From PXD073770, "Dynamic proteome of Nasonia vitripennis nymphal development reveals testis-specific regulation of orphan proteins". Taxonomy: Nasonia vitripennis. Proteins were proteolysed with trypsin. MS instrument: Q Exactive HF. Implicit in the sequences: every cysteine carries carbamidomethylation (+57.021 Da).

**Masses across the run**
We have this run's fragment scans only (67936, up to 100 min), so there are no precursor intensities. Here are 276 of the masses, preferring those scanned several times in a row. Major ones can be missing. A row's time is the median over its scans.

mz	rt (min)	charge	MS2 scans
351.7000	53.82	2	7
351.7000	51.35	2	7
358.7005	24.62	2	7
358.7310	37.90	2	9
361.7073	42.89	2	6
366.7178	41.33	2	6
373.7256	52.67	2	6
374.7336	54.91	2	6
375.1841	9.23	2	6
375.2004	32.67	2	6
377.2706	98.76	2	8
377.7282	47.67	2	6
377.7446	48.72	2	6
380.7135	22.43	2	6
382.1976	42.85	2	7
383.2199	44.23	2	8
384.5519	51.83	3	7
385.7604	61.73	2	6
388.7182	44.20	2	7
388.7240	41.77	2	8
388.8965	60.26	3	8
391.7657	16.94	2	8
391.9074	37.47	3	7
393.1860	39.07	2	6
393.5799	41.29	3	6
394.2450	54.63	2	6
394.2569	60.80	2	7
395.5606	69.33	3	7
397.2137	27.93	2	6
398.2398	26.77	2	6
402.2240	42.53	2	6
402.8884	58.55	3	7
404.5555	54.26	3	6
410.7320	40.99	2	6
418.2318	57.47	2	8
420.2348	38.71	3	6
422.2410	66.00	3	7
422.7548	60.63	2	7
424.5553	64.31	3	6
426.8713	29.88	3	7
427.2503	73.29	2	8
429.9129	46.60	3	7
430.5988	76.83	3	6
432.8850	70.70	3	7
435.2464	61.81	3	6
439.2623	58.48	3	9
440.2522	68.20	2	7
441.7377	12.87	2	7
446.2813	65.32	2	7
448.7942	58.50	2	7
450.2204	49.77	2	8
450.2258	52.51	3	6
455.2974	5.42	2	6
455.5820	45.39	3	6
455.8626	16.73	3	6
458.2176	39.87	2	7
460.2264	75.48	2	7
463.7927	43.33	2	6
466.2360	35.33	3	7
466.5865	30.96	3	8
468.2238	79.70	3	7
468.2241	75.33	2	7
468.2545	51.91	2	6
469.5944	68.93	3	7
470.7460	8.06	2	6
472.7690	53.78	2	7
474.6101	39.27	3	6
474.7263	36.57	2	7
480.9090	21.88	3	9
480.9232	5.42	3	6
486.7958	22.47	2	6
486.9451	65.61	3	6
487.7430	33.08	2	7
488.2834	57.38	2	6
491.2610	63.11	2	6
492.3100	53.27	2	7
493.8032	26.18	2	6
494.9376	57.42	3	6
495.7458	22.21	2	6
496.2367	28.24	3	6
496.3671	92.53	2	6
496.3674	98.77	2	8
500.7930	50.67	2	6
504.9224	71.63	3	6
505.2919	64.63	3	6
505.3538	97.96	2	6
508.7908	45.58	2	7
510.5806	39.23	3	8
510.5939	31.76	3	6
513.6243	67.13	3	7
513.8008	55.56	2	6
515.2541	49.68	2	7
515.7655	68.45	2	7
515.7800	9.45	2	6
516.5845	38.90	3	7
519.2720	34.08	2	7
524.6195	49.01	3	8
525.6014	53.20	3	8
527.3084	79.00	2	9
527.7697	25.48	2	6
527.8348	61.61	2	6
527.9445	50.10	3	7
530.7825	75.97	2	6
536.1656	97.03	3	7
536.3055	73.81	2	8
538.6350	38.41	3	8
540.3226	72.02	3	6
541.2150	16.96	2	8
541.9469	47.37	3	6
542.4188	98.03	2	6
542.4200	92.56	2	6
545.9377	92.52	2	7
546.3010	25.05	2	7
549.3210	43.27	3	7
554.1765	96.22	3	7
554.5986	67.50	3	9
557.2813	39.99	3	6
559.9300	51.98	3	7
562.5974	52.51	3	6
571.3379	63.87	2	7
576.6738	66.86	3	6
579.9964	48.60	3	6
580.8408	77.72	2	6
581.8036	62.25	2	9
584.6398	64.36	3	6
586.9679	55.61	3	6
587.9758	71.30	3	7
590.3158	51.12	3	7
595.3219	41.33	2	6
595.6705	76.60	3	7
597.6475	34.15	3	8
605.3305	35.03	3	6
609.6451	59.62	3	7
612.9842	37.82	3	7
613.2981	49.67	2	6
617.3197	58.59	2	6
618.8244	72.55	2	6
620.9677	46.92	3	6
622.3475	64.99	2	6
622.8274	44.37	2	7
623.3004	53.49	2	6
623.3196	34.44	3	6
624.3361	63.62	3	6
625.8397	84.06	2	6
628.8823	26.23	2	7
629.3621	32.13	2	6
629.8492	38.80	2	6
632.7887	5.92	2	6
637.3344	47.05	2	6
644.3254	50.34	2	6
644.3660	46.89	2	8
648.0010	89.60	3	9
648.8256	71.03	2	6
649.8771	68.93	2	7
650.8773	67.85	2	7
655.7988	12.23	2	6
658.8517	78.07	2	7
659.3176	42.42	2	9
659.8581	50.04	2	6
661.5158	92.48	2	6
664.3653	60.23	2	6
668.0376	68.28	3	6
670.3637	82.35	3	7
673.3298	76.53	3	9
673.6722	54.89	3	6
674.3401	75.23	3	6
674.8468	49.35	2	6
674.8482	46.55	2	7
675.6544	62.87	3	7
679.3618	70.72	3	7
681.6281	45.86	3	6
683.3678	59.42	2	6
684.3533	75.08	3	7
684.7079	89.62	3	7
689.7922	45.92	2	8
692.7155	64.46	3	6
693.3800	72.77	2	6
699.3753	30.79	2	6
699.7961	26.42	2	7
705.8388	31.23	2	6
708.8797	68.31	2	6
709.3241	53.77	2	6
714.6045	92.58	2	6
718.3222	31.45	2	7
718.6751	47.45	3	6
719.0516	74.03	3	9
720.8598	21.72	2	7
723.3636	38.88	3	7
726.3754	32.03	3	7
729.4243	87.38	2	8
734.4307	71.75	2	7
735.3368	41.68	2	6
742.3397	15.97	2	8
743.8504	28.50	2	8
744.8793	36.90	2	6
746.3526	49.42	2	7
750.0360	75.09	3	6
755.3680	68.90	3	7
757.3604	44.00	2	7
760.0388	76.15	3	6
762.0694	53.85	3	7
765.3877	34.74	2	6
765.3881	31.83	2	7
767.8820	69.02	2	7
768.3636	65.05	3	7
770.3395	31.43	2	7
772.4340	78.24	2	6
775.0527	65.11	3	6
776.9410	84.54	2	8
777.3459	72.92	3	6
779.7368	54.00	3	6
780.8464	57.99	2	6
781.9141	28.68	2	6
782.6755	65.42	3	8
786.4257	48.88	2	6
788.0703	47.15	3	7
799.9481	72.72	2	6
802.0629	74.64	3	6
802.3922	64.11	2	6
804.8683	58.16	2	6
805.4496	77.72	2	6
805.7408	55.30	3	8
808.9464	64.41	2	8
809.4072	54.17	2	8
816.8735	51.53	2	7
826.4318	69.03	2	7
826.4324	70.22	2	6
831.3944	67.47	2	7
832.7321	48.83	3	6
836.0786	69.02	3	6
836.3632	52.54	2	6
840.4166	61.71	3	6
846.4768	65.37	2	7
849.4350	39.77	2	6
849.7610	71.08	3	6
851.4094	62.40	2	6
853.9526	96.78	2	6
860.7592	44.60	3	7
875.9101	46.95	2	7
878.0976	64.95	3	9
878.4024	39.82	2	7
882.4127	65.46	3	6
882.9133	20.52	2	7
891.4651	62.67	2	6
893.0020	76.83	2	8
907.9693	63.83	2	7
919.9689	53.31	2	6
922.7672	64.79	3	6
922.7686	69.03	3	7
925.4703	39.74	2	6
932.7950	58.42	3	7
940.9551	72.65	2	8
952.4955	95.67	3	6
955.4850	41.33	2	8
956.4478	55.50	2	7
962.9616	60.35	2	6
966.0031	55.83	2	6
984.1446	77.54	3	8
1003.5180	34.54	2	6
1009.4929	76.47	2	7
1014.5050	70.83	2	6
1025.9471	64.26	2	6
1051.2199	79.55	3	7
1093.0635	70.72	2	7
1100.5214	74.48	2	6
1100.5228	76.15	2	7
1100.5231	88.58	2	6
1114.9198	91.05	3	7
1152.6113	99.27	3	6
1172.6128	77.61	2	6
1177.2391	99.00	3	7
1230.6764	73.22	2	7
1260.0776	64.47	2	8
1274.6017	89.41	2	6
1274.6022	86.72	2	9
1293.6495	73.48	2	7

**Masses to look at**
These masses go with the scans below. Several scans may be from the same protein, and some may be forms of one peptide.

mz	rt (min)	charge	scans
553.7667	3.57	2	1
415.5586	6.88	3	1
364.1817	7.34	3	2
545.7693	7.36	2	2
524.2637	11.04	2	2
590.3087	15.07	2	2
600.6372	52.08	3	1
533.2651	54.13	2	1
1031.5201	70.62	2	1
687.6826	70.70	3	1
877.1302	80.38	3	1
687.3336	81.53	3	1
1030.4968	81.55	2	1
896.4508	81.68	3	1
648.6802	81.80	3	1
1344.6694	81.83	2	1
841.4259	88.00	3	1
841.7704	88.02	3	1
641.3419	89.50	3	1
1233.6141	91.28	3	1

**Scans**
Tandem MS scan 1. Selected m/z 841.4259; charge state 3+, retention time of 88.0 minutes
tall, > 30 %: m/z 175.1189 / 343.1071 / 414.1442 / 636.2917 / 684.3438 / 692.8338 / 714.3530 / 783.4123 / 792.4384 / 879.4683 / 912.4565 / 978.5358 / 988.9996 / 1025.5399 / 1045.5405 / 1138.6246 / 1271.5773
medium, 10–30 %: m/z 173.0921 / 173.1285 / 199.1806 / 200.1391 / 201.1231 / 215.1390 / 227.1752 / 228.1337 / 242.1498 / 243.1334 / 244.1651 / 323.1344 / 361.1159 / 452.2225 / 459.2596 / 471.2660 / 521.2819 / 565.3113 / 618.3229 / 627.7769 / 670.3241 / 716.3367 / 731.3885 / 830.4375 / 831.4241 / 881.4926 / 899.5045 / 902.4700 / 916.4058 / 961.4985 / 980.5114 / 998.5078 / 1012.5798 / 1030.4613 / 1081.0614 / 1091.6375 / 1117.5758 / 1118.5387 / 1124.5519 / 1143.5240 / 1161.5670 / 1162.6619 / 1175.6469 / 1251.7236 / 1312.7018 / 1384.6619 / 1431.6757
Candidate peptides:
1. WEERWENLQLILEVYQFAR	90%
Protein: Spectrin beta chain (A0A7M7QK87)
Annotated peaks: 175.1189 [y1], 521.2819 [y4], 627.7769 [b9-NH3++], 636.2917 [b9++], 684.3438 [y5], 692.8338 [b10++], 783.4123 [y6], 912.4565 [y7], 1025.5399 [y8], 1138.6246 [y9], 1143.5240 [b8], 1271.5773 [b9], 1384.6619 [b10]

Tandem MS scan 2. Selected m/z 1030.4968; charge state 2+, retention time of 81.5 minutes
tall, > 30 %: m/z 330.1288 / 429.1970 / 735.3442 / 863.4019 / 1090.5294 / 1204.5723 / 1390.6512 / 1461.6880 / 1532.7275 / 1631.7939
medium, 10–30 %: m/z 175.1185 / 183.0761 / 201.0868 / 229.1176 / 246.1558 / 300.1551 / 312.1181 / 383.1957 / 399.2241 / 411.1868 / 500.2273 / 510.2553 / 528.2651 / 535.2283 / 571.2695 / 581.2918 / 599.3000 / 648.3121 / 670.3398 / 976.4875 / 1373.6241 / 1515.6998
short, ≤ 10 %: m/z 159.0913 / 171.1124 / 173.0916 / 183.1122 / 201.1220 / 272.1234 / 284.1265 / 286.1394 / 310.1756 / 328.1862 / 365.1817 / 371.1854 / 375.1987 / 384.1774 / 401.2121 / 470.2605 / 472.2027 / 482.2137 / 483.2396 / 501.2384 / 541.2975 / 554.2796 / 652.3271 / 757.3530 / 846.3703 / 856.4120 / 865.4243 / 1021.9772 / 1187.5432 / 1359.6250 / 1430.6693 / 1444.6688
Candidate peptides:
1. EAEVVAAWNNLQSLCEAR	99%
Protein: Spectrin beta chain (A0A7M7QK87)
Annotated peaks: 159.0913 [immonium W], 171.1124 [VA internal], 173.0916 [a2], 175.1185 [y1], 183.0761 [b2-H2O], 183.1122 [SL-H2O internal], 201.0868 [b2], 201.1220 [SL internal], 229.1176 [EV internal], 246.1558 [y2], 300.1551 [AEV internal], 310.1756 [EVV-H2O internal], 312.1181 [b3-H2O], 328.1862 [EVV internal], 330.1288 [b3], 375.1987 [y3], 399.2241 [AEVV internal], 411.1868 [b4-H2O], 429.1970 [b4], 510.2553 [b5-H2O], 528.2651 [b5], 535.2283 [y4], 581.2918 [b6-H2O], 599.3000 [b6], 648.3121 [y5], 652.3271 [b7-H2O], 670.3398 [b7], 735.3442 [y6], 846.3703 [y7-NH3], 856.4120 [b8], 863.4019 [y7], 976.4875 [y8], 1021.9772 [precursor-NH3++], 1090.5294 [y9], 1187.5432 [y10-NH3], 1204.5723 [y10], 1373.6241 [y11-NH3], 1390.6512 [y11], 1444.6688 [y12-NH3], 1461.6880 [y12], 1515.6998 [y13-NH3], 1532.7275 [y13], 1631.7939 [y14]

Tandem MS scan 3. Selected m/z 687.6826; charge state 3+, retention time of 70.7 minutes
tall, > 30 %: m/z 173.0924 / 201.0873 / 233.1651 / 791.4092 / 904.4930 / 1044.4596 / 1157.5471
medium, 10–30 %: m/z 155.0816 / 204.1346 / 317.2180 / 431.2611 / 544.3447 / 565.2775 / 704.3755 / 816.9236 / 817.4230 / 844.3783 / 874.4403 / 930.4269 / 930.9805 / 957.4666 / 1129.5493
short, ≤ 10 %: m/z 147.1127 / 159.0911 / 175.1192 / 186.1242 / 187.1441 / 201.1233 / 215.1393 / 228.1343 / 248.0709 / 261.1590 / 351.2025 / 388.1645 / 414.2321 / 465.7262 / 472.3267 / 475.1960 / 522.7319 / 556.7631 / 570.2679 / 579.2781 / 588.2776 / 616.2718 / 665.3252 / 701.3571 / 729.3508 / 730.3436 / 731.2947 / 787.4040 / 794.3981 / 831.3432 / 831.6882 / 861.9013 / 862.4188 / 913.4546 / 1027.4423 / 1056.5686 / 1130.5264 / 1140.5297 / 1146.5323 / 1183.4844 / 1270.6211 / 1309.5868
Candidate peptides:
1. AEIDTREDNLLSCINLGK	99%
Protein: Spectrin beta chain (A0A7M7QK87)
Annotated peaks: 147.1127 [y1], 173.0924 [a2], 186.1242 [y2-H2O], 201.0873 [b2], 201.1233 [LS internal], 204.1346 [y2], 228.1343 [NL internal], 248.0709 [SC internal], 317.2180 [y3], 388.1645 [CIN internal], 414.2321 [y4-NH3], 431.2611 [y4], 475.1960 [SCIN internal], 522.7319 [b9++], 544.3447 [y5], 570.2679 [b10-H2O++], 579.2781 [b10++], 704.3755 [y6], 791.4092 [y7], 816.9236 [y14++], 817.4230 [y14++ isotope], 874.4403 [y15++], 904.4930 [y8], 930.4269 [b8], 930.9805 [y16++], 1027.4423 [b9-NH3], 1044.4596 [b9], 1129.5493 [a10], 1140.5297 [b10-NH3], 1157.5471 [b10], 1270.6211 [b11]

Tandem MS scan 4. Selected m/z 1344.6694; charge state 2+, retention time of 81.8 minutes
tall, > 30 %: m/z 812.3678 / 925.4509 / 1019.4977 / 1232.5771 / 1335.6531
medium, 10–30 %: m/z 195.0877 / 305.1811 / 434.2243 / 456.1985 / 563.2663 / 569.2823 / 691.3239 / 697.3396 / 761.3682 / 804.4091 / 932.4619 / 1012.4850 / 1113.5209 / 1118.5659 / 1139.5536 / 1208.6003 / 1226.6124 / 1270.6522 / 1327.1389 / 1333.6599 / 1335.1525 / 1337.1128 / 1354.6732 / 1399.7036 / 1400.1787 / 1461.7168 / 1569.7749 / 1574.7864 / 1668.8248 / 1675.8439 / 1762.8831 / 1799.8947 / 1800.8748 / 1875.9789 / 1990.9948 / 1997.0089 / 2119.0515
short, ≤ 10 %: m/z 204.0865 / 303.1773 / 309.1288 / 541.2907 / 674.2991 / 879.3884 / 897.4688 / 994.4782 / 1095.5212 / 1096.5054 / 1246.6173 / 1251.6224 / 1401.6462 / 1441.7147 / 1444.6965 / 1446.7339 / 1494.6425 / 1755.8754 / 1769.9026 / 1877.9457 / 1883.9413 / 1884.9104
Candidate peptides:
1. HGNFIQDLSTLQSQVSQIQEESAK at M+1	99%
Protein: Spectrin beta chain (A0A7M7QK87)
Annotated peaks: 195.0877 [b2], 305.1811 [y3], 309.1288 [b3], 434.2243 [y4], 456.1985 [b4], 541.2907 [a5], 563.2663 [y5], 569.2823 [b5], 674.2991 [y6-NH3], 691.3239 [y6], 697.3396 [b6], 804.4091 [y7], 812.3678 [b7], 925.4509 [b8], 932.4619 [y8], 994.4782 [b9-H2O], 1012.4850 [b9], 1019.4977 [y9], 1095.5212 [b10-H2O], 1096.5054 [b10-NH3], 1113.5209 [b10], 1118.5659 [y10], 1208.6003 [b11-H2O], 1226.6124 [b11], 1246.6173 [y11], 1333.6599 [y12], 1335.1525 [precursor-H2O++], 1335.6531 [precursor-NH3++], 1354.6732 [b12], 1441.7147 [b13], 1444.6965 [y13-NH3], 1461.7168 [y13], 1569.7749 [b14], 1574.7864 [y14], 1668.8248 [b15], 1675.8439 [y15], 1755.8754 [b16], 1762.8831 [y16], 1875.9789 [y17], 1883.9413 [b17], 1990.9948 [y18], 1997.0089 [b18], 2119.0515 [y19]

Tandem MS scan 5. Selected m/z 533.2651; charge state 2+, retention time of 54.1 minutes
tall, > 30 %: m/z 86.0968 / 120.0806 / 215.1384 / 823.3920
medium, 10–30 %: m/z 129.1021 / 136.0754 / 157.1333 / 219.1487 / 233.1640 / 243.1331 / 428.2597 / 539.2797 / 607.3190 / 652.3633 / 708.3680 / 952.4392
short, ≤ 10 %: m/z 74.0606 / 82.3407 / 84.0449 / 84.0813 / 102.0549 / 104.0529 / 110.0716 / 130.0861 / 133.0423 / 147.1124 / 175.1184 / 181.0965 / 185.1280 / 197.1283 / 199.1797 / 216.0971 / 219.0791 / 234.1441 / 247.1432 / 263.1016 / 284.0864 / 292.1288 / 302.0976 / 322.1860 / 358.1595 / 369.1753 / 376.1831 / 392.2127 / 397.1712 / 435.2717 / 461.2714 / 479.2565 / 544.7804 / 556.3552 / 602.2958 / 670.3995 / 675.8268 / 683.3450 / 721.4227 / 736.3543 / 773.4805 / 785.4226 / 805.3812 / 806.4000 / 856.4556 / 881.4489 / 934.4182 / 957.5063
Candidate peptides:
1. LEDTGDLFR	99%
Protein: Spectrin beta chain (A0A7M7QK87)
Annotated peaks: 74.0606 [immonium T], 84.0449 [immonium E-H2O], 86.0968 [immonium L/I], 102.0549 [immonium E], 120.0806 [immonium F], 175.1184 [y1], 215.1384 [a2], 243.1331 [b2], 322.1860 [y2], 358.1595 [b3], 376.1831 [DLF internal], 435.2717 [y3], 607.3190 [y5], 708.3680 [y6], 805.3812 [y7-H2O], 823.3920 [y7], 934.4182 [y8-H2O], 952.4392 [y8]
Likely co-fragmented peptide: VFFDMTADNKPVGR (3+, m/z 532.93): 247.1432 [b2], 428.2597 [y4], 556.3552 [y5], 670.3995 [y6], 785.4226 [y7], 856.4556 [y8], 957.5063 [y9]

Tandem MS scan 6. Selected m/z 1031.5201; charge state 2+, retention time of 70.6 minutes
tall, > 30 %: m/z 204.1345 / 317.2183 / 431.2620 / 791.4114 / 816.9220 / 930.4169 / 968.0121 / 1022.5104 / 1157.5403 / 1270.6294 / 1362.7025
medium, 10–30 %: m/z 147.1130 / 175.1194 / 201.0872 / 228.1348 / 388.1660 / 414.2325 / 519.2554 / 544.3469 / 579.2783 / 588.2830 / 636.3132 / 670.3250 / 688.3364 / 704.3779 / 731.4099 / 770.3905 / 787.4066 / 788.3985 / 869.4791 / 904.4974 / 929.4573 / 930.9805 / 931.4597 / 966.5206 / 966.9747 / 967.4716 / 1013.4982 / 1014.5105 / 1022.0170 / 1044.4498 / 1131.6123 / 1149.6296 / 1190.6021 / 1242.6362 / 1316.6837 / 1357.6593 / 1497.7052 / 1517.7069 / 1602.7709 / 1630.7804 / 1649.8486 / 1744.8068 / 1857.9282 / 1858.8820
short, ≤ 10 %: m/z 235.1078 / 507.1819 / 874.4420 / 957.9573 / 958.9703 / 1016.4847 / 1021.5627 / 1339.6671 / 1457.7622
Candidate peptides:
1. AEIDTREDNLLSCINLGK at M+1	99%
Protein: Spectrin beta chain (A0A7M7QK87)
Annotated peaks: 147.1130 [y1], 201.0872 [b2], 204.1345 [y2], 228.1348 [NL internal], 317.2183 [y3], 388.1660 [CIN internal], 414.2325 [y4-NH3], 431.2620 [y4], 544.3469 [y5], 579.2783 [b10++], 670.3250 [b12-H2O++], 704.3779 [y6], 791.4114 [y7], 816.9220 [y14++], 874.4420 [y15++], 904.4974 [y8], 929.4573 [b16++], 930.4169 [b8], 930.9805 [y16++], 957.9573 [b17++], 1022.0170 [precursor-H2O++], 1022.5104 [precursor-NH3++], 1044.4498 [b9], 1131.6123 [y10], 1157.5403 [b10], 1242.6362 [a11], 1270.6294 [b11], 1339.6671 [b12-H2O], 1357.6593 [b12], 1517.7069 [b13], 1602.7709 [a14], 1630.7804 [b14], 1744.8068 [b15], 1857.9282 [b16]

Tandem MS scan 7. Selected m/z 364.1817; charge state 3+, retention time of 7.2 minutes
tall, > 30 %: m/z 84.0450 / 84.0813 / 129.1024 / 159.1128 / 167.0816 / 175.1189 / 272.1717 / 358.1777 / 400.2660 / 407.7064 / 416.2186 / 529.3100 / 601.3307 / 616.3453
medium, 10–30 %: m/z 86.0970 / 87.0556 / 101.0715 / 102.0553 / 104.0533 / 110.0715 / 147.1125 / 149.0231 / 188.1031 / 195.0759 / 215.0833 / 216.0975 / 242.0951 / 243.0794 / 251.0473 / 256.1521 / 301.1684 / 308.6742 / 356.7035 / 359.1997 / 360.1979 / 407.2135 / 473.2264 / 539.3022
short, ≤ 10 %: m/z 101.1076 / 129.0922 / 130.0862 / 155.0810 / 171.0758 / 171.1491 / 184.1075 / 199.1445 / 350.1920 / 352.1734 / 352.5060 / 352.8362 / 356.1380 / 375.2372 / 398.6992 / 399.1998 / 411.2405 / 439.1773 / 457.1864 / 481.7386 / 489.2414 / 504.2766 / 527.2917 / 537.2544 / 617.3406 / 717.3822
Candidate peptides:
1. QMNTSEKPR	99%
Protein: Spectrin beta chain (A0A7M7QK87)
Annotated peaks: 84.0450 [immonium E-H2O], 84.0813 [immonium K-NH3], 87.0556 [immonium N], 101.0715 [a1], 101.1076 [immonium K], 102.0553 [immonium E], 104.0533 [immonium M], 175.1189 [y1], 188.1031 [NT-CO internal], 216.0975 [NT internal], 242.0951 [b2-H2O], 243.0794 [b2-NH3], 256.1521 [y4-H2O++], 272.1717 [y2], 308.6742 [y5++], 350.1920 [y6-H2O++], 356.1380 [b3-H2O], 358.1777 [precursor-H2O+++], 359.1997 [y6++], 400.2660 [y3], 407.2135 [y7-H2O++], 407.7064 [y7-NH3++], 416.2186 [y7++], 457.1864 [b4-H2O], 473.2264 [y8-NH3++], 481.7386 [y8++], 529.3100 [y4], 616.3453 [y5], 717.3822 [y6]

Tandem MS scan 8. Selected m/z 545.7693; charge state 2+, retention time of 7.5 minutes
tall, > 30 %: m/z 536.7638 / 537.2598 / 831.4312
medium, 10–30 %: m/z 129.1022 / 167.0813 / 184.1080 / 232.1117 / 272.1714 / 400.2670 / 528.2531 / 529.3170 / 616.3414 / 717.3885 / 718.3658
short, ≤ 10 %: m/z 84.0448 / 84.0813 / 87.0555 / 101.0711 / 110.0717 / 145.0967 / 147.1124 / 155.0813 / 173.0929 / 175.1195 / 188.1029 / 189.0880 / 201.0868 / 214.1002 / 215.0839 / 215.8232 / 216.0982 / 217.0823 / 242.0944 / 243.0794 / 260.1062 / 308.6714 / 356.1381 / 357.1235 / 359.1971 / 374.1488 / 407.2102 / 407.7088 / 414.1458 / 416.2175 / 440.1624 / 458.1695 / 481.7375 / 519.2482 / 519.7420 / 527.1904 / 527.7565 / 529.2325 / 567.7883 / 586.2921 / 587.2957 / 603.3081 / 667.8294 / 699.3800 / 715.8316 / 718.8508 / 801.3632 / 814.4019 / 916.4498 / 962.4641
The same neutral mass as scan 7, in a different charge state and at about the same time. Shared peaks include scan 7's y2, y3, y5, y5++, y6, y6++, y7++ and y8++.
Candidate peptides:
1. QMNTSEKPR	99%
Protein: Spectrin beta chain (A0A7M7QK87)
Annotated peaks: 84.0448 [immonium E-H2O], 84.0813 [immonium K-NH3], 87.0555 [immonium N], 101.0711 [a1], 175.1195 [y1], 188.1029 [NT-CO internal], 189.0880 [TS internal], 216.0982 [NT internal], 217.0823 [SE internal], 232.1117 [a2], 242.0944 [b2-H2O], 243.0794 [b2-NH3], 260.1062 [b2], 272.1714 [y2], 308.6714 [y5++], 356.1381 [b3-H2O], 357.1235 [b3-NH3], 359.1971 [y6++], 374.1488 [b3], 400.2670 [y3], 407.2102 [y7-H2O++], 407.7088 [y7-NH3++], 416.2175 [y7++], 458.1695 [b4-NH3], 481.7375 [y8++], 536.7638 [precursor-H2O++], 537.2598 [precursor-NH3++], 616.3414 [y5], 699.3800 [y6-H2O], 717.3885 [y6], 801.3632 [b7-H2O], 814.4019 [y7-NH3], 831.4312 [y7], 962.4641 [y8]

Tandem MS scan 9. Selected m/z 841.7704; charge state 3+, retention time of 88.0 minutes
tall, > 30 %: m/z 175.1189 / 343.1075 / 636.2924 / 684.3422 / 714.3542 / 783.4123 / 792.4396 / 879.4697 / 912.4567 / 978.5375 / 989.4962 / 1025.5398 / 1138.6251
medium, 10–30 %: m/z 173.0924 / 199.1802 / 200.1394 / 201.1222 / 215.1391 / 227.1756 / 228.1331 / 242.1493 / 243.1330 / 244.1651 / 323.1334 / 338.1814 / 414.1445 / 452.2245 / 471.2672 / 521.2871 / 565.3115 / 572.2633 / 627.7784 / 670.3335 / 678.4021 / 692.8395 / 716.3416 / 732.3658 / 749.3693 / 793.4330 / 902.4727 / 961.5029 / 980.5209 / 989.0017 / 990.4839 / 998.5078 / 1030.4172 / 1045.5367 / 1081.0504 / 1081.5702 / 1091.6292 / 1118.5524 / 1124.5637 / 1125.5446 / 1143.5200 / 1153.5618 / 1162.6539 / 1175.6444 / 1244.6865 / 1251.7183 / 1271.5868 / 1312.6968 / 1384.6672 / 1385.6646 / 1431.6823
Candidate peptides:
1. WEERWENLQLILEVYQFAR at M+1	99%
Protein: Spectrin beta chain (A0A7M7QK87)
Annotated peaks: 175.1189 [y1], 521.2871 [y4], 572.2633 [b8++], 627.7784 [b9-NH3++], 636.2924 [b9++], 684.3422 [y5], 692.8395 [b10++], 749.3693 [b11++], 783.4123 [y6], 912.4567 [y7], 961.5029 [y15++], 1025.5398 [y8], 1030.4172 [b7], 1138.6251 [y9], 1143.5200 [b8], 1251.7183 [y10], 1271.5868 [b9], 1384.6672 [b10], 1385.6646 [b10 isotope]

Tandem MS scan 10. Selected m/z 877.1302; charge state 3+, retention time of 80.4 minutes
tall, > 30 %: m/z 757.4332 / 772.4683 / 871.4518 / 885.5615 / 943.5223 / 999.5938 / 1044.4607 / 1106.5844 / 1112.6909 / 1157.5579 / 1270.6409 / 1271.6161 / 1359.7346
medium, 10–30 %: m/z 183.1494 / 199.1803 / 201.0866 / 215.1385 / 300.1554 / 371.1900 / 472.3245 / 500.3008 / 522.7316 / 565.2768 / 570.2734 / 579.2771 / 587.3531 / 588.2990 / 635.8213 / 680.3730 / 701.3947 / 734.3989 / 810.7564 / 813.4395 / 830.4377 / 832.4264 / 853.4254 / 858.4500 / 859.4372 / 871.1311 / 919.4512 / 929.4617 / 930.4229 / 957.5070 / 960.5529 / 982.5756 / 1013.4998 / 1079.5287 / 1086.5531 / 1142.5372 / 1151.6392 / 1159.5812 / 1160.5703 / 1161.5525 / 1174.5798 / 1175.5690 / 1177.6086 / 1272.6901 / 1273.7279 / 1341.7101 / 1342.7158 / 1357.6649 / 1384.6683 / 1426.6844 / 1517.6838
Against scan 3, the neutral mass is about 568.34 Da heavier. Recurring here: that scan's b2, b8, b9, b9++, b10, b10++ and b11. Moved by the same mass: scan 3's y2 to 772.4683 (y7 here), y3 to 885.5615 (y8 here), y4 to 999.5938 (y9 here), y5 to 1112.6909 (y10 here), y6 to 1272.6901 (y11 here).
Candidate peptides:
1. AEIDTREDNLLSCINLGKDLLAR	90%
Protein: Spectrin beta chain (A0A7M7QK87)
Annotated peaks: 201.0866 [b2], 472.3245 [y4], 500.3008 [y9++], 522.7316 [b9++], 570.2734 [b10-H2O++], 579.2771 [b10++], 587.3531 [y5], 635.8213 [b11++], 680.3730 [y12++], 772.4683 [y7], 871.1311 [precursor-H2O+++], 871.4518 [precursor-NH3+++], 885.5615 [y8], 929.4617 [b16++], 930.4229 [b8], 982.5756 [y9-NH3], 999.5938 [y9], 1013.4998 [b18-NH3++], 1044.4607 [b9], 1079.5287 [b19++], 1112.6909 [y10], 1157.5579 [b10], 1270.6409 [b11], 1272.6901 [y11], 1341.7101 [y12-H2O], 1342.7158 [y12-NH3], 1357.6649 [b12], 1359.7346 [y12], 1517.6838 [b13]
Likely co-fragmented peptide: EAFNNAYLELGGLGER (2+, m/z 876.93): 701.3947 [y7], 830.4377 [y8], 943.5223 [y9], 1106.5844 [y10]

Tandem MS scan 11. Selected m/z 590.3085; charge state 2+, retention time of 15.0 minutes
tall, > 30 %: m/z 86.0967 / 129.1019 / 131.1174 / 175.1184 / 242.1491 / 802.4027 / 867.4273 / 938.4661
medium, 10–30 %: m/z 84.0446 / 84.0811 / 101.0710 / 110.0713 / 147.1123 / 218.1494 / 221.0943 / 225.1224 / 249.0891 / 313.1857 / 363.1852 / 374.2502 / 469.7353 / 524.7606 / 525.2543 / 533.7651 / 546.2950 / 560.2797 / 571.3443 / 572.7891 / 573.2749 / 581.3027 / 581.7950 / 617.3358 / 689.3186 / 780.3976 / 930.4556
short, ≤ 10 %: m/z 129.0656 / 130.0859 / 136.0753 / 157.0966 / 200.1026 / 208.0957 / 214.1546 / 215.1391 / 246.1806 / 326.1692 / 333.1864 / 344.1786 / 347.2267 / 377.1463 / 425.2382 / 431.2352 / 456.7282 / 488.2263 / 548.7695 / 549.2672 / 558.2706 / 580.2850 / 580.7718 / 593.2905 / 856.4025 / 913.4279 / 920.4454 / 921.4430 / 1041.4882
Candidate peptides:
1. LQASYAGDKAR	99%
Protein: Spectrin beta chain (A0A7M7QK87)
Annotated peaks: 84.0446 [immonium Q-NH3], 84.0811 [immonium K-NH3], 86.0967 [immonium L/I], 101.0710 [immonium Q], 129.0656 [AG internal], 136.0753 [immonium Y], 175.1184 [y1], 200.1026 [QA internal], 214.1546 [a2], 225.1224 [b2-NH3], 242.1491 [b2], 313.1857 [b3], 374.2502 [y3], 469.7353 [y9++], 524.7606 [y10-H2O++], 525.2543 [y10-NH3++], 533.7651 [y10++], 546.2950 [y5], 581.3027 [precursor-H2O++], 581.7950 [precursor-NH3++], 617.3358 [y6], 780.3976 [y7], 867.4273 [y8], 921.4430 [y9-NH3], 938.4661 [y9]

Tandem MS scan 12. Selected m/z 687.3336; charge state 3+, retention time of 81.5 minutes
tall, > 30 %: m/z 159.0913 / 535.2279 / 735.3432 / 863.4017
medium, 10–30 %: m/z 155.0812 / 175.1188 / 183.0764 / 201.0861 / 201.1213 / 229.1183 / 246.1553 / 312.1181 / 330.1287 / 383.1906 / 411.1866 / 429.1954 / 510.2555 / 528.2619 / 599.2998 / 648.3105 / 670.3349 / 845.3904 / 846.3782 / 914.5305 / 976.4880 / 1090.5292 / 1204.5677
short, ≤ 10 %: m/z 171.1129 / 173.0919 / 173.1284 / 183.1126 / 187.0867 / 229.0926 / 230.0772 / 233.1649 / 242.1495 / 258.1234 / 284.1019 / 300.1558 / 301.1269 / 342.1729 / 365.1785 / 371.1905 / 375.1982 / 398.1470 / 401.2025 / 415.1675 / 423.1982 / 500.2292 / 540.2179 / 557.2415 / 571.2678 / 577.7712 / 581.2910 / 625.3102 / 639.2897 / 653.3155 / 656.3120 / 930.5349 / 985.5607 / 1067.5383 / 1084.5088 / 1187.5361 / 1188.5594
The same neutral mass as scan 2, in a different charge state and at about the same time. The peaks in common include scan 2's y3, y4, y5, y6, y7, y8, y9 and y10.
Candidate peptides:
1. EAEVVAAWNNLQSLCEAR	99%
Protein: Spectrin beta chain (A0A7M7QK87)
Annotated peaks: 159.0913 [immonium W], 171.1129 [VA internal], 173.0919 [a2], 173.1284 [SL-CO internal], 175.1188 [y1], 183.0764 [b2-H2O], 183.1126 [SL-H2O internal], 201.0861 [b2], 201.1213 [SL internal], 229.0926 [NN internal], 229.1183 [EV internal], 242.1495 [LQ internal], 246.1553 [y2], 258.1234 [AW internal], 300.1558 [AEV internal], 301.1269 [WN internal], 312.1181 [b3-H2O], 330.1287 [b3], 375.1982 [y3], 401.2025 [a4], 411.1866 [b4-H2O], 423.1982 [y7-H2O++], 429.1954 [b4], 510.2555 [b5-H2O], 528.2619 [b5], 535.2279 [y4], 581.2910 [b6-H2O], 599.2998 [b6], 648.3105 [y5], 670.3349 [b7], 735.3432 [y6], 845.3904 [y7-H2O], 846.3782 [y7-NH3], 863.4017 [y7], 976.4880 [y8], 1084.5088 [b10], 1090.5292 [y9], 1187.5361 [y10-NH3], 1204.5677 [y10]

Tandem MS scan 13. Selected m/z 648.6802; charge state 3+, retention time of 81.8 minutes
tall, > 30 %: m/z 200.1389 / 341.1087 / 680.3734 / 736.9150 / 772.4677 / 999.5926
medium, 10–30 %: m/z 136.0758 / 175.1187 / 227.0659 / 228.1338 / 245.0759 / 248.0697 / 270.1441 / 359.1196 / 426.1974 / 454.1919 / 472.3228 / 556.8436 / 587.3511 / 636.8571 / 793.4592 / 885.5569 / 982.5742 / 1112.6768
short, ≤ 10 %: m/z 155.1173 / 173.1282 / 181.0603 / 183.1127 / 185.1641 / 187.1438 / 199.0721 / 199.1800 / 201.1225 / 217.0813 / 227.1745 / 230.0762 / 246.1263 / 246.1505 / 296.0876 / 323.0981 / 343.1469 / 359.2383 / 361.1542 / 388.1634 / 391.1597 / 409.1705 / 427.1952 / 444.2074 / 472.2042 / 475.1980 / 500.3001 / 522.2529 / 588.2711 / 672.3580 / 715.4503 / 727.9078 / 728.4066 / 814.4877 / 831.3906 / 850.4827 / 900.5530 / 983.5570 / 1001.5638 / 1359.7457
Relative to scan 10, the neutral mass is about 685.35 Da lighter. Recurring here: scan 10's y5, y7, y8, y9, y9++, y10, y12 and y12++. Shifted by that mass: scan 10's b8 to 245.0759 (b2 here), b9 to 359.1196 (b3 here), b10 to 472.2042 (b4 here).
Candidate peptides:
1. EDNLLSCINLGKDLLAR	99%
Protein: Spectrin beta chain (A0A7M7QK87)
Annotated peaks: 173.1282 [LS-CO internal], 175.1187 [y1], 183.1127 [LS-H2O internal], 199.1800 [LL-CO internal], 200.1389 [NL-CO internal], 201.1225 [LS internal], 217.0813 [a2], 227.0659 [b2-H2O], 227.1745 [LL internal], 228.1338 [NL internal], 230.0762 [DN internal], 245.0759 [b2], 248.0697 [SC internal], 341.1087 [b3-H2O], 359.1196 [b3], 359.2383 [y3], 361.1542 [LSC internal], 388.1634 [CIN internal], 444.2074 [a4], 454.1919 [b4-H2O], 472.2042 [b4], 472.3228 [y4], 475.1980 [SCIN internal], 500.3001 [y9++], 556.8436 [y10++], 587.3511 [y5], 636.8571 [y11++], 680.3734 [y12++], 715.4503 [y6], 727.9078 [y13-H2O++], 728.4066 [y13-NH3++], 736.9150 [y13++], 772.4677 [y7], 793.4592 [y14++], 850.4827 [y15++], 885.5569 [y8], 982.5742 [y9-NH3], 999.5926 [y9], 1112.6768 [y10], 1359.7457 [y12]

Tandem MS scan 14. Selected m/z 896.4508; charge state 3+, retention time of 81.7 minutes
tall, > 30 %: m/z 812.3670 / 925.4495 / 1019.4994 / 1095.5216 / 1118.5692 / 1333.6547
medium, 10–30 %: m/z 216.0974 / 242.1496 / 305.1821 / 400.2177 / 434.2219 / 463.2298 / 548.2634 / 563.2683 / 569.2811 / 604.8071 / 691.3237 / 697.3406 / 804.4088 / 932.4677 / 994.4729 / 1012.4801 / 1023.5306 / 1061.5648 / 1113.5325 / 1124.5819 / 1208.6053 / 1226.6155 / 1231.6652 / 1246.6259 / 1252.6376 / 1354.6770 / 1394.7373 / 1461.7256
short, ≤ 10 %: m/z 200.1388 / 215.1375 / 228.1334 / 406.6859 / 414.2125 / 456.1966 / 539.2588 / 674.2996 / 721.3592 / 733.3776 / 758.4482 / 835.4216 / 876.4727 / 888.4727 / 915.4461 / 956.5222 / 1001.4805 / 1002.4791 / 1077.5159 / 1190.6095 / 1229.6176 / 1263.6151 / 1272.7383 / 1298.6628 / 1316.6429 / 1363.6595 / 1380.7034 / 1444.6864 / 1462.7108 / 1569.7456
Candidate peptides:
1. HGNFIQDLSTLQSQVSQIQEESAK	99%
Protein: Spectrin beta chain (A0A7M7QK87)
Annotated peaks: 200.1388 [y2-H2O], 215.1375 [TL internal], 216.0974 [QS internal], 228.1334 [QV internal], 242.1496 [IQ internal], 305.1821 [y3], 406.6859 [b7++], 434.2219 [y4], 456.1966 [b4], 463.2298 [b8++], 548.2634 [b10-H2O++], 563.2683 [y5], 569.2811 [b5], 604.8071 [b11-H2O++], 674.2996 [y6-NH3], 691.3237 [y6], 697.3406 [b6], 721.3592 [b13++], 804.4088 [y7], 812.3670 [b7], 915.4461 [y8-NH3], 925.4495 [b8], 932.4677 [y8], 994.4729 [b9-H2O], 1001.4805 [y9-H2O], 1002.4791 [y9-NH3], 1012.4801 [b9], 1019.4994 [y9], 1095.5216 [b10-H2O], 1113.5325 [b10], 1118.5692 [y10], 1208.6053 [b11-H2O], 1226.6155 [b11], 1246.6259 [y11], 1316.6429 [y12-NH3], 1333.6547 [y12], 1354.6770 [b12], 1444.6864 [y13-NH3], 1461.7256 [y13], 1569.7456 [b14]

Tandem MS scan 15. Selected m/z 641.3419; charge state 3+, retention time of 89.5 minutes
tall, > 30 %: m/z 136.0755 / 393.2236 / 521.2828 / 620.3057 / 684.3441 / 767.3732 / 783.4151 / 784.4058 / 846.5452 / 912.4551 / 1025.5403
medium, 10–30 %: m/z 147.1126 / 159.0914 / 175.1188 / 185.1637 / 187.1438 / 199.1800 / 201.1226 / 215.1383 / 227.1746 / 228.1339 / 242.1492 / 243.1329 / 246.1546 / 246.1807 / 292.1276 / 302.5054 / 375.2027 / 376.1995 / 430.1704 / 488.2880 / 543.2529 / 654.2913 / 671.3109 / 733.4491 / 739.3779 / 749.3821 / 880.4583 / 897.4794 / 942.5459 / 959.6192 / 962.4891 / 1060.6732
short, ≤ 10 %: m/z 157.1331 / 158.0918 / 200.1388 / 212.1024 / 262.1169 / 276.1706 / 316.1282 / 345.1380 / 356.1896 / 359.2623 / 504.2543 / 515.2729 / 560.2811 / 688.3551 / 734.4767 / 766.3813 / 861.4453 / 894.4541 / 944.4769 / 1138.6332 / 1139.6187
Compared with scan 1, this peptide measures about 600.25 Da lighter. Recurring here: scan 1's y1, y4, y5, y6, y7, y8 and y9. Shifted by that mass: scan 1's b9 to 671.3109 (b5 here), b10 to 784.4058 (b6 here).
Candidate peptides:
1. WENLQLILEVYQFAR	99%
Protein: Spectrin beta chain (A0A7M7QK87)
Annotated peaks: 136.0755 [immonium Y], 158.0918 [y1-NH3], 159.0914 [immonium W], 175.1188 [y1], 199.1800 [LI-CO internal], 200.1388 [NL-CO internal], 215.1383 [LE-CO internal], 227.1746 [LI internal], 228.1339 [NL internal], 242.1492 [LQ internal], 243.1329 [LE internal], 246.1546 [y2], 292.1276 [YQ internal], 316.1282 [b2], 356.1896 [NLQ internal], 376.1995 [y3-NH3], 393.2236 [y3], 430.1704 [b3], 504.2543 [y4-NH3], 521.2828 [y4], 543.2529 [b4], 654.2913 [b5-NH3], 671.3109 [b5], 684.3441 [y5], 766.3813 [b6-H2O], 767.3732 [b6-NH3], 783.4151 [y6], 784.4058 [b6], 880.4583 [b7-NH3], 894.4541 [y7-H2O], 897.4794 [b7], 912.4551 [y7], 1025.5403 [y8], 1138.6332 [y9], 1139.6187 [b9]

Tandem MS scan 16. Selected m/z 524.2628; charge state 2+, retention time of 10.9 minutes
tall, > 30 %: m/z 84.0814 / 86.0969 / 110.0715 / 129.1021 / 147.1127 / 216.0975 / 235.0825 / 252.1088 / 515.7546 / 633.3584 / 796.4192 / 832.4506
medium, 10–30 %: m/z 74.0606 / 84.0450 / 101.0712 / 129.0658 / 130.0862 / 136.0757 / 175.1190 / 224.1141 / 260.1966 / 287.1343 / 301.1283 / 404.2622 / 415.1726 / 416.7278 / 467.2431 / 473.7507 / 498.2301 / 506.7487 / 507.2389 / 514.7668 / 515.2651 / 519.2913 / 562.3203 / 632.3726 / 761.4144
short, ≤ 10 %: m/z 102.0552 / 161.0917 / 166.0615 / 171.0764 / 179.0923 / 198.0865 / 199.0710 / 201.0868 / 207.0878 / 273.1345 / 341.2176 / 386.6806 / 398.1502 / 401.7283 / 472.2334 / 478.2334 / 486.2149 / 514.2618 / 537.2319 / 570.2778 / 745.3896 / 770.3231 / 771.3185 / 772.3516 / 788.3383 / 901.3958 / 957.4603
Candidate peptides:
1. NHYASSQIK	99%
Protein: Spectrin beta chain (A0A7M7QK87)
Annotated peaks: 84.0450 [immonium Q-NH3], 84.0814 [immonium K-NH3], 86.0969 [immonium L/I], 101.0712 [immonium Q], 110.0715 [immonium H], 129.1021 [y1-H2O], 130.0862 [y1-NH3], 136.0757 [immonium Y], 147.1127 [y1], 224.1141 [a2], 235.0825 [b2-NH3], 252.1088 [b2], 260.1966 [y2], 273.1345 [HY-CO internal], 301.1283 [HY internal], 398.1502 [b3-NH3], 415.1726 [b3], 467.2431 [y8++], 486.2149 [b4], 515.7546 [precursor-NH3++], 562.3203 [y5], 633.3584 [y6], 770.3231 [b7-H2O], 788.3383 [b7], 796.4192 [y7]
Likely co-fragmented peptide: TNAELDKTR (2+, m/z 524.28): 175.1190 [y1], 216.0975 [b2], 287.1343 [b3], 404.2622 [y3], 519.2913 [y4], 632.3726 [y5], 761.4144 [y6], 832.4506 [y7]

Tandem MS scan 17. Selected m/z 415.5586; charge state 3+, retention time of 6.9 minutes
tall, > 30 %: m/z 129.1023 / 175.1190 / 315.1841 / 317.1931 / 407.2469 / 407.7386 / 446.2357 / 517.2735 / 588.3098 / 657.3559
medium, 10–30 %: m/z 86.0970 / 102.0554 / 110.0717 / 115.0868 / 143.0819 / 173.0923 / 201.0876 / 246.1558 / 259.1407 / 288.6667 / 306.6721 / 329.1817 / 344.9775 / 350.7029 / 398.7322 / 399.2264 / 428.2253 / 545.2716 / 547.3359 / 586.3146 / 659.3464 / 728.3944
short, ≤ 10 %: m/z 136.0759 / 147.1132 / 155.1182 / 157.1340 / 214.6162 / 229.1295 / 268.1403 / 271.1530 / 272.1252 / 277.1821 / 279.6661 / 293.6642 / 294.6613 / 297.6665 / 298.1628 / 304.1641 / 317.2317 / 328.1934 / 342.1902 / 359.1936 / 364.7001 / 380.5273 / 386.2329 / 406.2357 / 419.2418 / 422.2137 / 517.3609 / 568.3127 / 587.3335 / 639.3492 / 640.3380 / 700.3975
Candidate peptides:
1. KKEEAAAAEAAR	99%
Protein: Spectrin beta chain (A0A7M7QK87)
Annotated peaks: 102.0554 [immonium E], 115.0868 [AA-CO internal], 129.1023 [b2++], 143.0819 [AA internal], 173.0923 [EA-CO internal], 175.1190 [y1], 201.0876 [EA internal], 214.6162 [y4-H2O++], 229.1295 [y2-NH3], 246.1558 [y2], 259.1407 [y5++], 272.1252 [EAA internal], 293.6642 [b5++], 294.6613 [y6++], 317.1931 [y3], 329.1817 [b6++], 364.7001 [b7++], 428.2253 [y4-H2O], 446.2357 [y4], 517.2735 [y5], 568.3127 [b5-H2O], 586.3146 [b5], 588.3098 [y6], 639.3492 [b6-H2O], 657.3559 [b6], 659.3464 [y7], 700.3975 [a7], 728.3944 [b7]

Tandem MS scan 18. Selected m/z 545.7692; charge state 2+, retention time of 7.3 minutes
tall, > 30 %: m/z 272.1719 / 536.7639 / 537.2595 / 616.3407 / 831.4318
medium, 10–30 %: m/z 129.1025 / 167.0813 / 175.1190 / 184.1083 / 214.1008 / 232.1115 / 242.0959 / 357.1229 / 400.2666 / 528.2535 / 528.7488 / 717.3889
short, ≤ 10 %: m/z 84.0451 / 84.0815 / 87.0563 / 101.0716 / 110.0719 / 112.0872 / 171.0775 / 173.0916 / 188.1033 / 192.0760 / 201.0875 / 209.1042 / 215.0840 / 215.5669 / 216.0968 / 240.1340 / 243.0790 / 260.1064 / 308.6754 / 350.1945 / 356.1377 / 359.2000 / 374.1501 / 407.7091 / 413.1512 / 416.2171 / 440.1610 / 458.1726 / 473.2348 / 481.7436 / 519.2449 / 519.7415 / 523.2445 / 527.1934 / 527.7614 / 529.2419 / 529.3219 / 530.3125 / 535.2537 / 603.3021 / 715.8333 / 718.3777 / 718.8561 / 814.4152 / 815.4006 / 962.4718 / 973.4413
Same precursor as scan 8 and at about the same time. Recurring here: scan 8's y5, y5++, y6, y6++, y7, y7++, y8 and y8++.
Candidate peptides:
1. QMNTSEKPR	99%
Protein: Spectrin beta chain (A0A7M7QK87)
Annotated peaks: 84.0451 [immonium E-H2O], 84.0815 [immonium K-NH3], 87.0563 [immonium N], 101.0716 [a1], 112.0872 [immonium R-NH3], 175.1190 [y1], 188.1033 [NT-CO internal], 216.0968 [NT internal], 232.1115 [a2], 242.0959 [b2-H2O], 243.0790 [b2-NH3], 260.1064 [b2], 272.1719 [y2], 308.6754 [y5++], 350.1945 [y6-H2O++], 356.1377 [b3-H2O], 357.1229 [b3-NH3], 359.2000 [y6++], 374.1501 [b3], 400.2666 [y3], 407.7091 [y7-NH3++], 416.2171 [y7++], 458.1726 [b4-NH3], 481.7436 [y8++], 536.7639 [precursor-H2O++], 537.2595 [precursor-NH3++], 616.3407 [y5], 717.3889 [y6], 831.4318 [y7], 962.4718 [y8]

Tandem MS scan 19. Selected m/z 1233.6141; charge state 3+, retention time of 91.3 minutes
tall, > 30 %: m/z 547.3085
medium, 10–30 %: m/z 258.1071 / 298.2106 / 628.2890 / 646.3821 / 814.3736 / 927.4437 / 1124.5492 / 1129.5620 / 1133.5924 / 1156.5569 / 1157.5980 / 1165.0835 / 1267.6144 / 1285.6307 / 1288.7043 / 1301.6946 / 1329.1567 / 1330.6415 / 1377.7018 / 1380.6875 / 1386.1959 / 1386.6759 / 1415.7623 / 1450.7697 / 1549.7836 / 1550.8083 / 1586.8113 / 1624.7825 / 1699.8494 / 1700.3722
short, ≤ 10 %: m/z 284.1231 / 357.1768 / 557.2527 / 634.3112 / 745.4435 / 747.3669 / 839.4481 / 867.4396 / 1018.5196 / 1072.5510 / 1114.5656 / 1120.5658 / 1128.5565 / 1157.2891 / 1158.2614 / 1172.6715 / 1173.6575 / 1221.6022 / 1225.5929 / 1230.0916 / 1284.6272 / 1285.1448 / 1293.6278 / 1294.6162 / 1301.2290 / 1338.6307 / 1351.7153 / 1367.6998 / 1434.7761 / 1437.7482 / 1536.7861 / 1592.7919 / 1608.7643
Candidate peptides:
1. DAAVAEAWLIAQEPYLMSQELGHTIDEVENLIK at M+2	80%
2. DAAVAEAWLIAQ[Deamidated]EPYLMSQELGHTIDEVENLIK at M+1	5%
A deamidated peptide is hard to tell from a heavier isotope of the unmodified one.
Protein: Spectrin beta chain (A0A7M7QK87)
Annotated peaks under the best match: 258.1071 [b3], 357.1768 [b4], 557.2527 [b6], 628.2890 [b7], 814.3736 [b8], 927.4437 [b9], 1156.5569 [y20-NH3++], 1165.0835 [y20++], 1173.6575 [y10], 1221.6022 [b12-H2O], 1284.6272 [y22-H2O++], 1285.1448 [y22-NH3++], 1293.6278 [y22++], 1329.1567 [y23++], 1367.6998 [y12], 1592.7919 [y14-NH3]

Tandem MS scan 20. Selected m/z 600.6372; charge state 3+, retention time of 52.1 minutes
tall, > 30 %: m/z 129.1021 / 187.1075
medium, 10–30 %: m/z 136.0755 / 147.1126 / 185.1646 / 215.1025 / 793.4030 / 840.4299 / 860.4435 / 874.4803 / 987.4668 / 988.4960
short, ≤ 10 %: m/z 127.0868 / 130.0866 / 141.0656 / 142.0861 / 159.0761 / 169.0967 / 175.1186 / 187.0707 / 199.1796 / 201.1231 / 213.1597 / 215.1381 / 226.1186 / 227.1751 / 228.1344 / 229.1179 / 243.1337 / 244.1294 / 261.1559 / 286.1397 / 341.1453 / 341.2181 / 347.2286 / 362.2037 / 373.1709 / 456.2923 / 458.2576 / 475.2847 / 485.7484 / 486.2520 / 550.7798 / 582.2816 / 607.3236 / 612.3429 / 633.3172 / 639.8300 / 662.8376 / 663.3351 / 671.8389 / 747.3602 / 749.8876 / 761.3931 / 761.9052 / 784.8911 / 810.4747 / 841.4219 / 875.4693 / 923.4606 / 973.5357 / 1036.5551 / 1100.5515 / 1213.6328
Candidate peptides:
1. DVSGVELLM[Oxidation]NNHQSLK	99%
Protein: Spectrin beta chain (A0A7M7QK87)
Annotated peaks: 129.1021 [y1-H2O], 130.0866 [y1-NH3], 147.1126 [y1], 187.1075 [a2], 199.1796 [LL-CO internal], 201.1231 [SL internal], 215.1025 [b2], 215.1381 [EL-CO internal], 226.1186 [VSG-H2O internal], 227.1751 [LL internal], 229.1179 [VE internal], 243.1337 [EL internal], 244.1294 [VSG internal], 286.1397 [GVE internal], 341.1453 [b4-H2O], 347.2286 [y3], 373.1709 [SGVE internal], 458.2576 [y4-NH3], 475.2847 [y4], 550.7798 [y9++], 607.3236 [y10++], 612.3429 [y5], 662.8376 [y11-H2O++], 663.3351 [y11-NH3++], 671.8389 [y11++], 749.8876 [y13++], 784.8911 [y14-NH3++], 793.4030 [y14++], 840.4299 [y7], 987.4668 [y8], 1036.5551 [y9-CH4SO], 1100.5515 [y9], 1213.6328 [y10]

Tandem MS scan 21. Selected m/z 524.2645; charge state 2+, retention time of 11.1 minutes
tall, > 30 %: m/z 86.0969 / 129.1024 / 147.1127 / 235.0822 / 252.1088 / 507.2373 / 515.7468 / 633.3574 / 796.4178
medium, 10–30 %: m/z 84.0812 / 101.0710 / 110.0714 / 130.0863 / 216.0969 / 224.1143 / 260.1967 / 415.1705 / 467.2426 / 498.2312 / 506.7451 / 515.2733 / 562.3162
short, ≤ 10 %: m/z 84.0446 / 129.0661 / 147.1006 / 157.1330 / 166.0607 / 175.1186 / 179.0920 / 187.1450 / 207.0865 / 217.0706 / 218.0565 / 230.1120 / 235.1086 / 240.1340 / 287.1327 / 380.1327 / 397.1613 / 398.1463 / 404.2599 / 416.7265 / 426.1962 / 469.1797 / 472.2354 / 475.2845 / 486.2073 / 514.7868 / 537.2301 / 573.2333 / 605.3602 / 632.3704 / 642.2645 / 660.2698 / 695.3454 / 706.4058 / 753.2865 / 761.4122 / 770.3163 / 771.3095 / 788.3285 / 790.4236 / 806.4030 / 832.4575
The same precursor as scan 16 and at about the same time. The peaks in common include scan 16's b4, b7, y1, y2, y5, y6, y7 and y8++.
Candidate peptides:
1. NHYASSQIK	99%
Protein: Spectrin beta chain (A0A7M7QK87)
Annotated peaks: 84.0446 [immonium Q-NH3], 84.0812 [immonium K-NH3], 86.0969 [immonium L/I], 101.0710 [immonium Q], 110.0714 [immonium H], 129.1024 [y1-H2O], 130.0863 [y1-NH3], 147.1127 [y1], 224.1143 [a2], 235.0822 [b2-NH3], 235.1086 [YA internal], 252.1088 [b2], 260.1967 [y2], 397.1613 [b3-H2O], 398.1463 [b3-NH3], 415.1705 [b3], 467.2426 [y8++], 469.1797 [b4-NH3], 475.2845 [y4], 486.2073 [b4], 515.7468 [precursor-NH3++], 562.3162 [y5], 573.2333 [b5], 633.3574 [y6], 642.2645 [b6-H2O], 660.2698 [b6], 770.3163 [b7-H2O], 771.3095 [b7-NH3], 788.3285 [b7], 796.4178 [y7]
Likely co-fragmented peptide: TNAELDKTR (2+, m/z 524.28): 175.1186 [y1], 216.0969 [b2], 287.1327 [b3], 404.2599 [y3], 632.3704 [y5], 761.4122 [y6]

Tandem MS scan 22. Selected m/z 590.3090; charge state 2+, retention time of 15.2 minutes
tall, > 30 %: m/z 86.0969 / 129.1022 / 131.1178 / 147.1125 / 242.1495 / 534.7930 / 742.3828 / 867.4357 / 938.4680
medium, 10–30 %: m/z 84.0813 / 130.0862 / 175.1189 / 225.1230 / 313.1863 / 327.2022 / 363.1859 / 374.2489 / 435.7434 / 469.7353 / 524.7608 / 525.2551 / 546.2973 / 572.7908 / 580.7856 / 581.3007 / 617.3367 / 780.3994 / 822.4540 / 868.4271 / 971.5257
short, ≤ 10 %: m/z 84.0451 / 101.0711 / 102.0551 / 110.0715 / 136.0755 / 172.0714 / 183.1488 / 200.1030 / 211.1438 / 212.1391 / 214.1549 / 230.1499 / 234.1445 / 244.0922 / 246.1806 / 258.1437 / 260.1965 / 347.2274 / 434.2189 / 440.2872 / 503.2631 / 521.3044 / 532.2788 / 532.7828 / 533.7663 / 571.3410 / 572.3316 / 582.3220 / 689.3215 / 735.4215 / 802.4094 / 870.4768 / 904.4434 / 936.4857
Same precursor as scan 11 and at about the same time. Recurring here: scan 11's y3, y5, y6, y7, y8, y9, y9++ and y10++.
Candidate peptides:
1. LQASYAGDKAR	99%
Protein: Spectrin beta chain (A0A7M7QK87)
Annotated peaks: 84.0451 [immonium Q-NH3], 84.0813 [immonium K-NH3], 86.0969 [immonium L/I], 101.0711 [immonium Q], 136.0755 [immonium Y], 175.1189 [y1], 200.1030 [QA internal], 214.1549 [a2], 225.1230 [b2-NH3], 242.1495 [b2], 244.0922 [AGD internal], 313.1863 [b3], 374.2489 [y3], 434.2189 [y8++], 469.7353 [y9++], 524.7608 [y10-H2O++], 525.2551 [y10-NH3++], 533.7663 [y10++], 546.2973 [y5], 581.3007 [precursor-H2O++], 617.3367 [y6], 780.3994 [y7], 867.4357 [y8], 938.4680 [y9]

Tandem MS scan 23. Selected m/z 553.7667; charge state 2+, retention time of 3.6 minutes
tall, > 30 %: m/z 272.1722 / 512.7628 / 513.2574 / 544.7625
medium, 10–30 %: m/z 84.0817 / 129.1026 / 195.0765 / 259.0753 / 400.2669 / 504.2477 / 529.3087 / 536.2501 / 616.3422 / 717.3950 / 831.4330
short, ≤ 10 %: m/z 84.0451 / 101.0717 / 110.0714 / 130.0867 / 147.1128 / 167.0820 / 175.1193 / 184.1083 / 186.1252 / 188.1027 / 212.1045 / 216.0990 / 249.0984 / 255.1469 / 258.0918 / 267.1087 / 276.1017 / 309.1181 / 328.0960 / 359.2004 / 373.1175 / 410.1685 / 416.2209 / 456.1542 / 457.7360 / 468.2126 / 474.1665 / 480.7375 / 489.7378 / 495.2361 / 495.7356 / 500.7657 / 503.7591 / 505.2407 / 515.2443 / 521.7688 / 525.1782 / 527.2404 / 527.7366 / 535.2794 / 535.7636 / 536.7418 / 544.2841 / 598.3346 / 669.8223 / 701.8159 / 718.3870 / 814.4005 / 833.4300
Relative to scan 8, this peptide measures about 15.99 Da heavier. Recurring here: scan 8's y1, y2, y3, y5, y6, y6++, y7 and y7++. Moved by the same mass, divided by the ion's charge: scan 8's b2 to 276.1017, y8++ to 489.7378.
Candidate peptides:
1. QM[Oxidation]NTSEKPR	99%
Protein: Spectrin beta chain (A0A7M7QK87)
Annotated peaks: 84.0451 [immonium E-H2O], 84.0817 [immonium K-NH3], 101.0717 [a1], 175.1193 [y1], 188.1027 [NT-CO internal], 212.1045 [b2-CH4SO], 216.0990 [NT internal], 255.1469 [y2-NH3], 258.0918 [b2-H2O], 259.0753 [b2-NH3], 272.1722 [y2], 276.1017 [b2], 359.2004 [y6++], 373.1175 [b3-NH3], 400.2669 [y3], 416.2209 [y7++], 457.7360 [y8-CH4SO++], 474.1665 [b4-NH3], 480.7375 [y8-H2O++], 489.7378 [y8++], 521.7688 [precursor-CH4SO++], 529.3087 [y4], 544.7625 [precursor-H2O++], 598.3346 [y5-H2O], 616.3422 [y5], 717.3950 [y6], 814.4005 [y7-NH3], 831.4330 [y7]

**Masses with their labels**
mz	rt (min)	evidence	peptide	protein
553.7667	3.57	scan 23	QM[Oxidation]NTSEKPR	Spectrin beta chain (A0A7M7QK87)
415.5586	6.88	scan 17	KKEEAAAAEAAR	Spectrin beta chain (A0A7M7QK87)
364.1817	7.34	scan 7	QMNTSEKPR	Spectrin beta chain (A0A7M7QK87)
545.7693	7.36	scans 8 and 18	QMNTSEKPR	Spectrin beta chain (A0A7M7QK87)
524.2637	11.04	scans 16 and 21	NHYASSQIK	Spectrin beta chain (A0A7M7QK87)
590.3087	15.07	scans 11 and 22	LQASYAGDKAR	Spectrin beta chain (A0A7M7QK87)
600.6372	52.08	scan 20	DVSGVELLM[Oxidation]NNHQSLK	Spectrin beta chain (A0A7M7QK87)
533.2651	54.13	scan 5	LEDTGDLFR	Spectrin beta chain (A0A7M7QK87)
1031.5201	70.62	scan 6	AEIDTREDNLLSCINLGK at M+1	Spectrin beta chain (A0A7M7QK87)
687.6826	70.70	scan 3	AEIDTREDNLLSCINLGK	Spectrin beta chain (A0A7M7QK87)
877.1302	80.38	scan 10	AEIDTREDNLLSCINLGKDLLAR	Spectrin beta chain (A0A7M7QK87)
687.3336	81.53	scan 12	EAEVVAAWNNLQSLCEAR	Spectrin beta chain (A0A7M7QK87)
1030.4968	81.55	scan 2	EAEVVAAWNNLQSLCEAR	Spectrin beta chain (A0A7M7QK87)
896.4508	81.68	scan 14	HGNFIQDLSTLQSQVSQIQEESAK	Spectrin beta chain (A0A7M7QK87)
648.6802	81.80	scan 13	EDNLLSCINLGKDLLAR	Spectrin beta chain (A0A7M7QK87)
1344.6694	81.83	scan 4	HGNFIQDLSTLQSQVSQIQEESAK at M+1	Spectrin beta chain (A0A7M7QK87)
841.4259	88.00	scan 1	WEERWENLQLILEVYQFAR	Spectrin beta chain (A0A7M7QK87)
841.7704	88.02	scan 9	WEERWENLQLILEVYQFAR at M+1	Spectrin beta chain (A0A7M7QK87)
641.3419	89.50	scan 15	WENLQLILEVYQFAR	Spectrin beta chain (A0A7M7QK87)
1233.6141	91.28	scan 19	DAAVAEAWLIAQEPYLMSQELGHTIDEVENLIK at M+2 (uncertain)	Spectrin beta chain (A0A7M7QK87)

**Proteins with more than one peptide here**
- Scans 1, 2, 3, 4, 5, 6, 7, 8, 9, 10, 11, 12, 13, 14, 15, 16, 17, 18, 19, 20, 21, 22 and 23: 14 peptides of Spectrin beta chain (A0A7M7QK87). These scans cover residues 1845-1879, 1885-1902, 1906-1914, 1932-1988, 2005-2056 and 2100-2111 of its 2313 residues.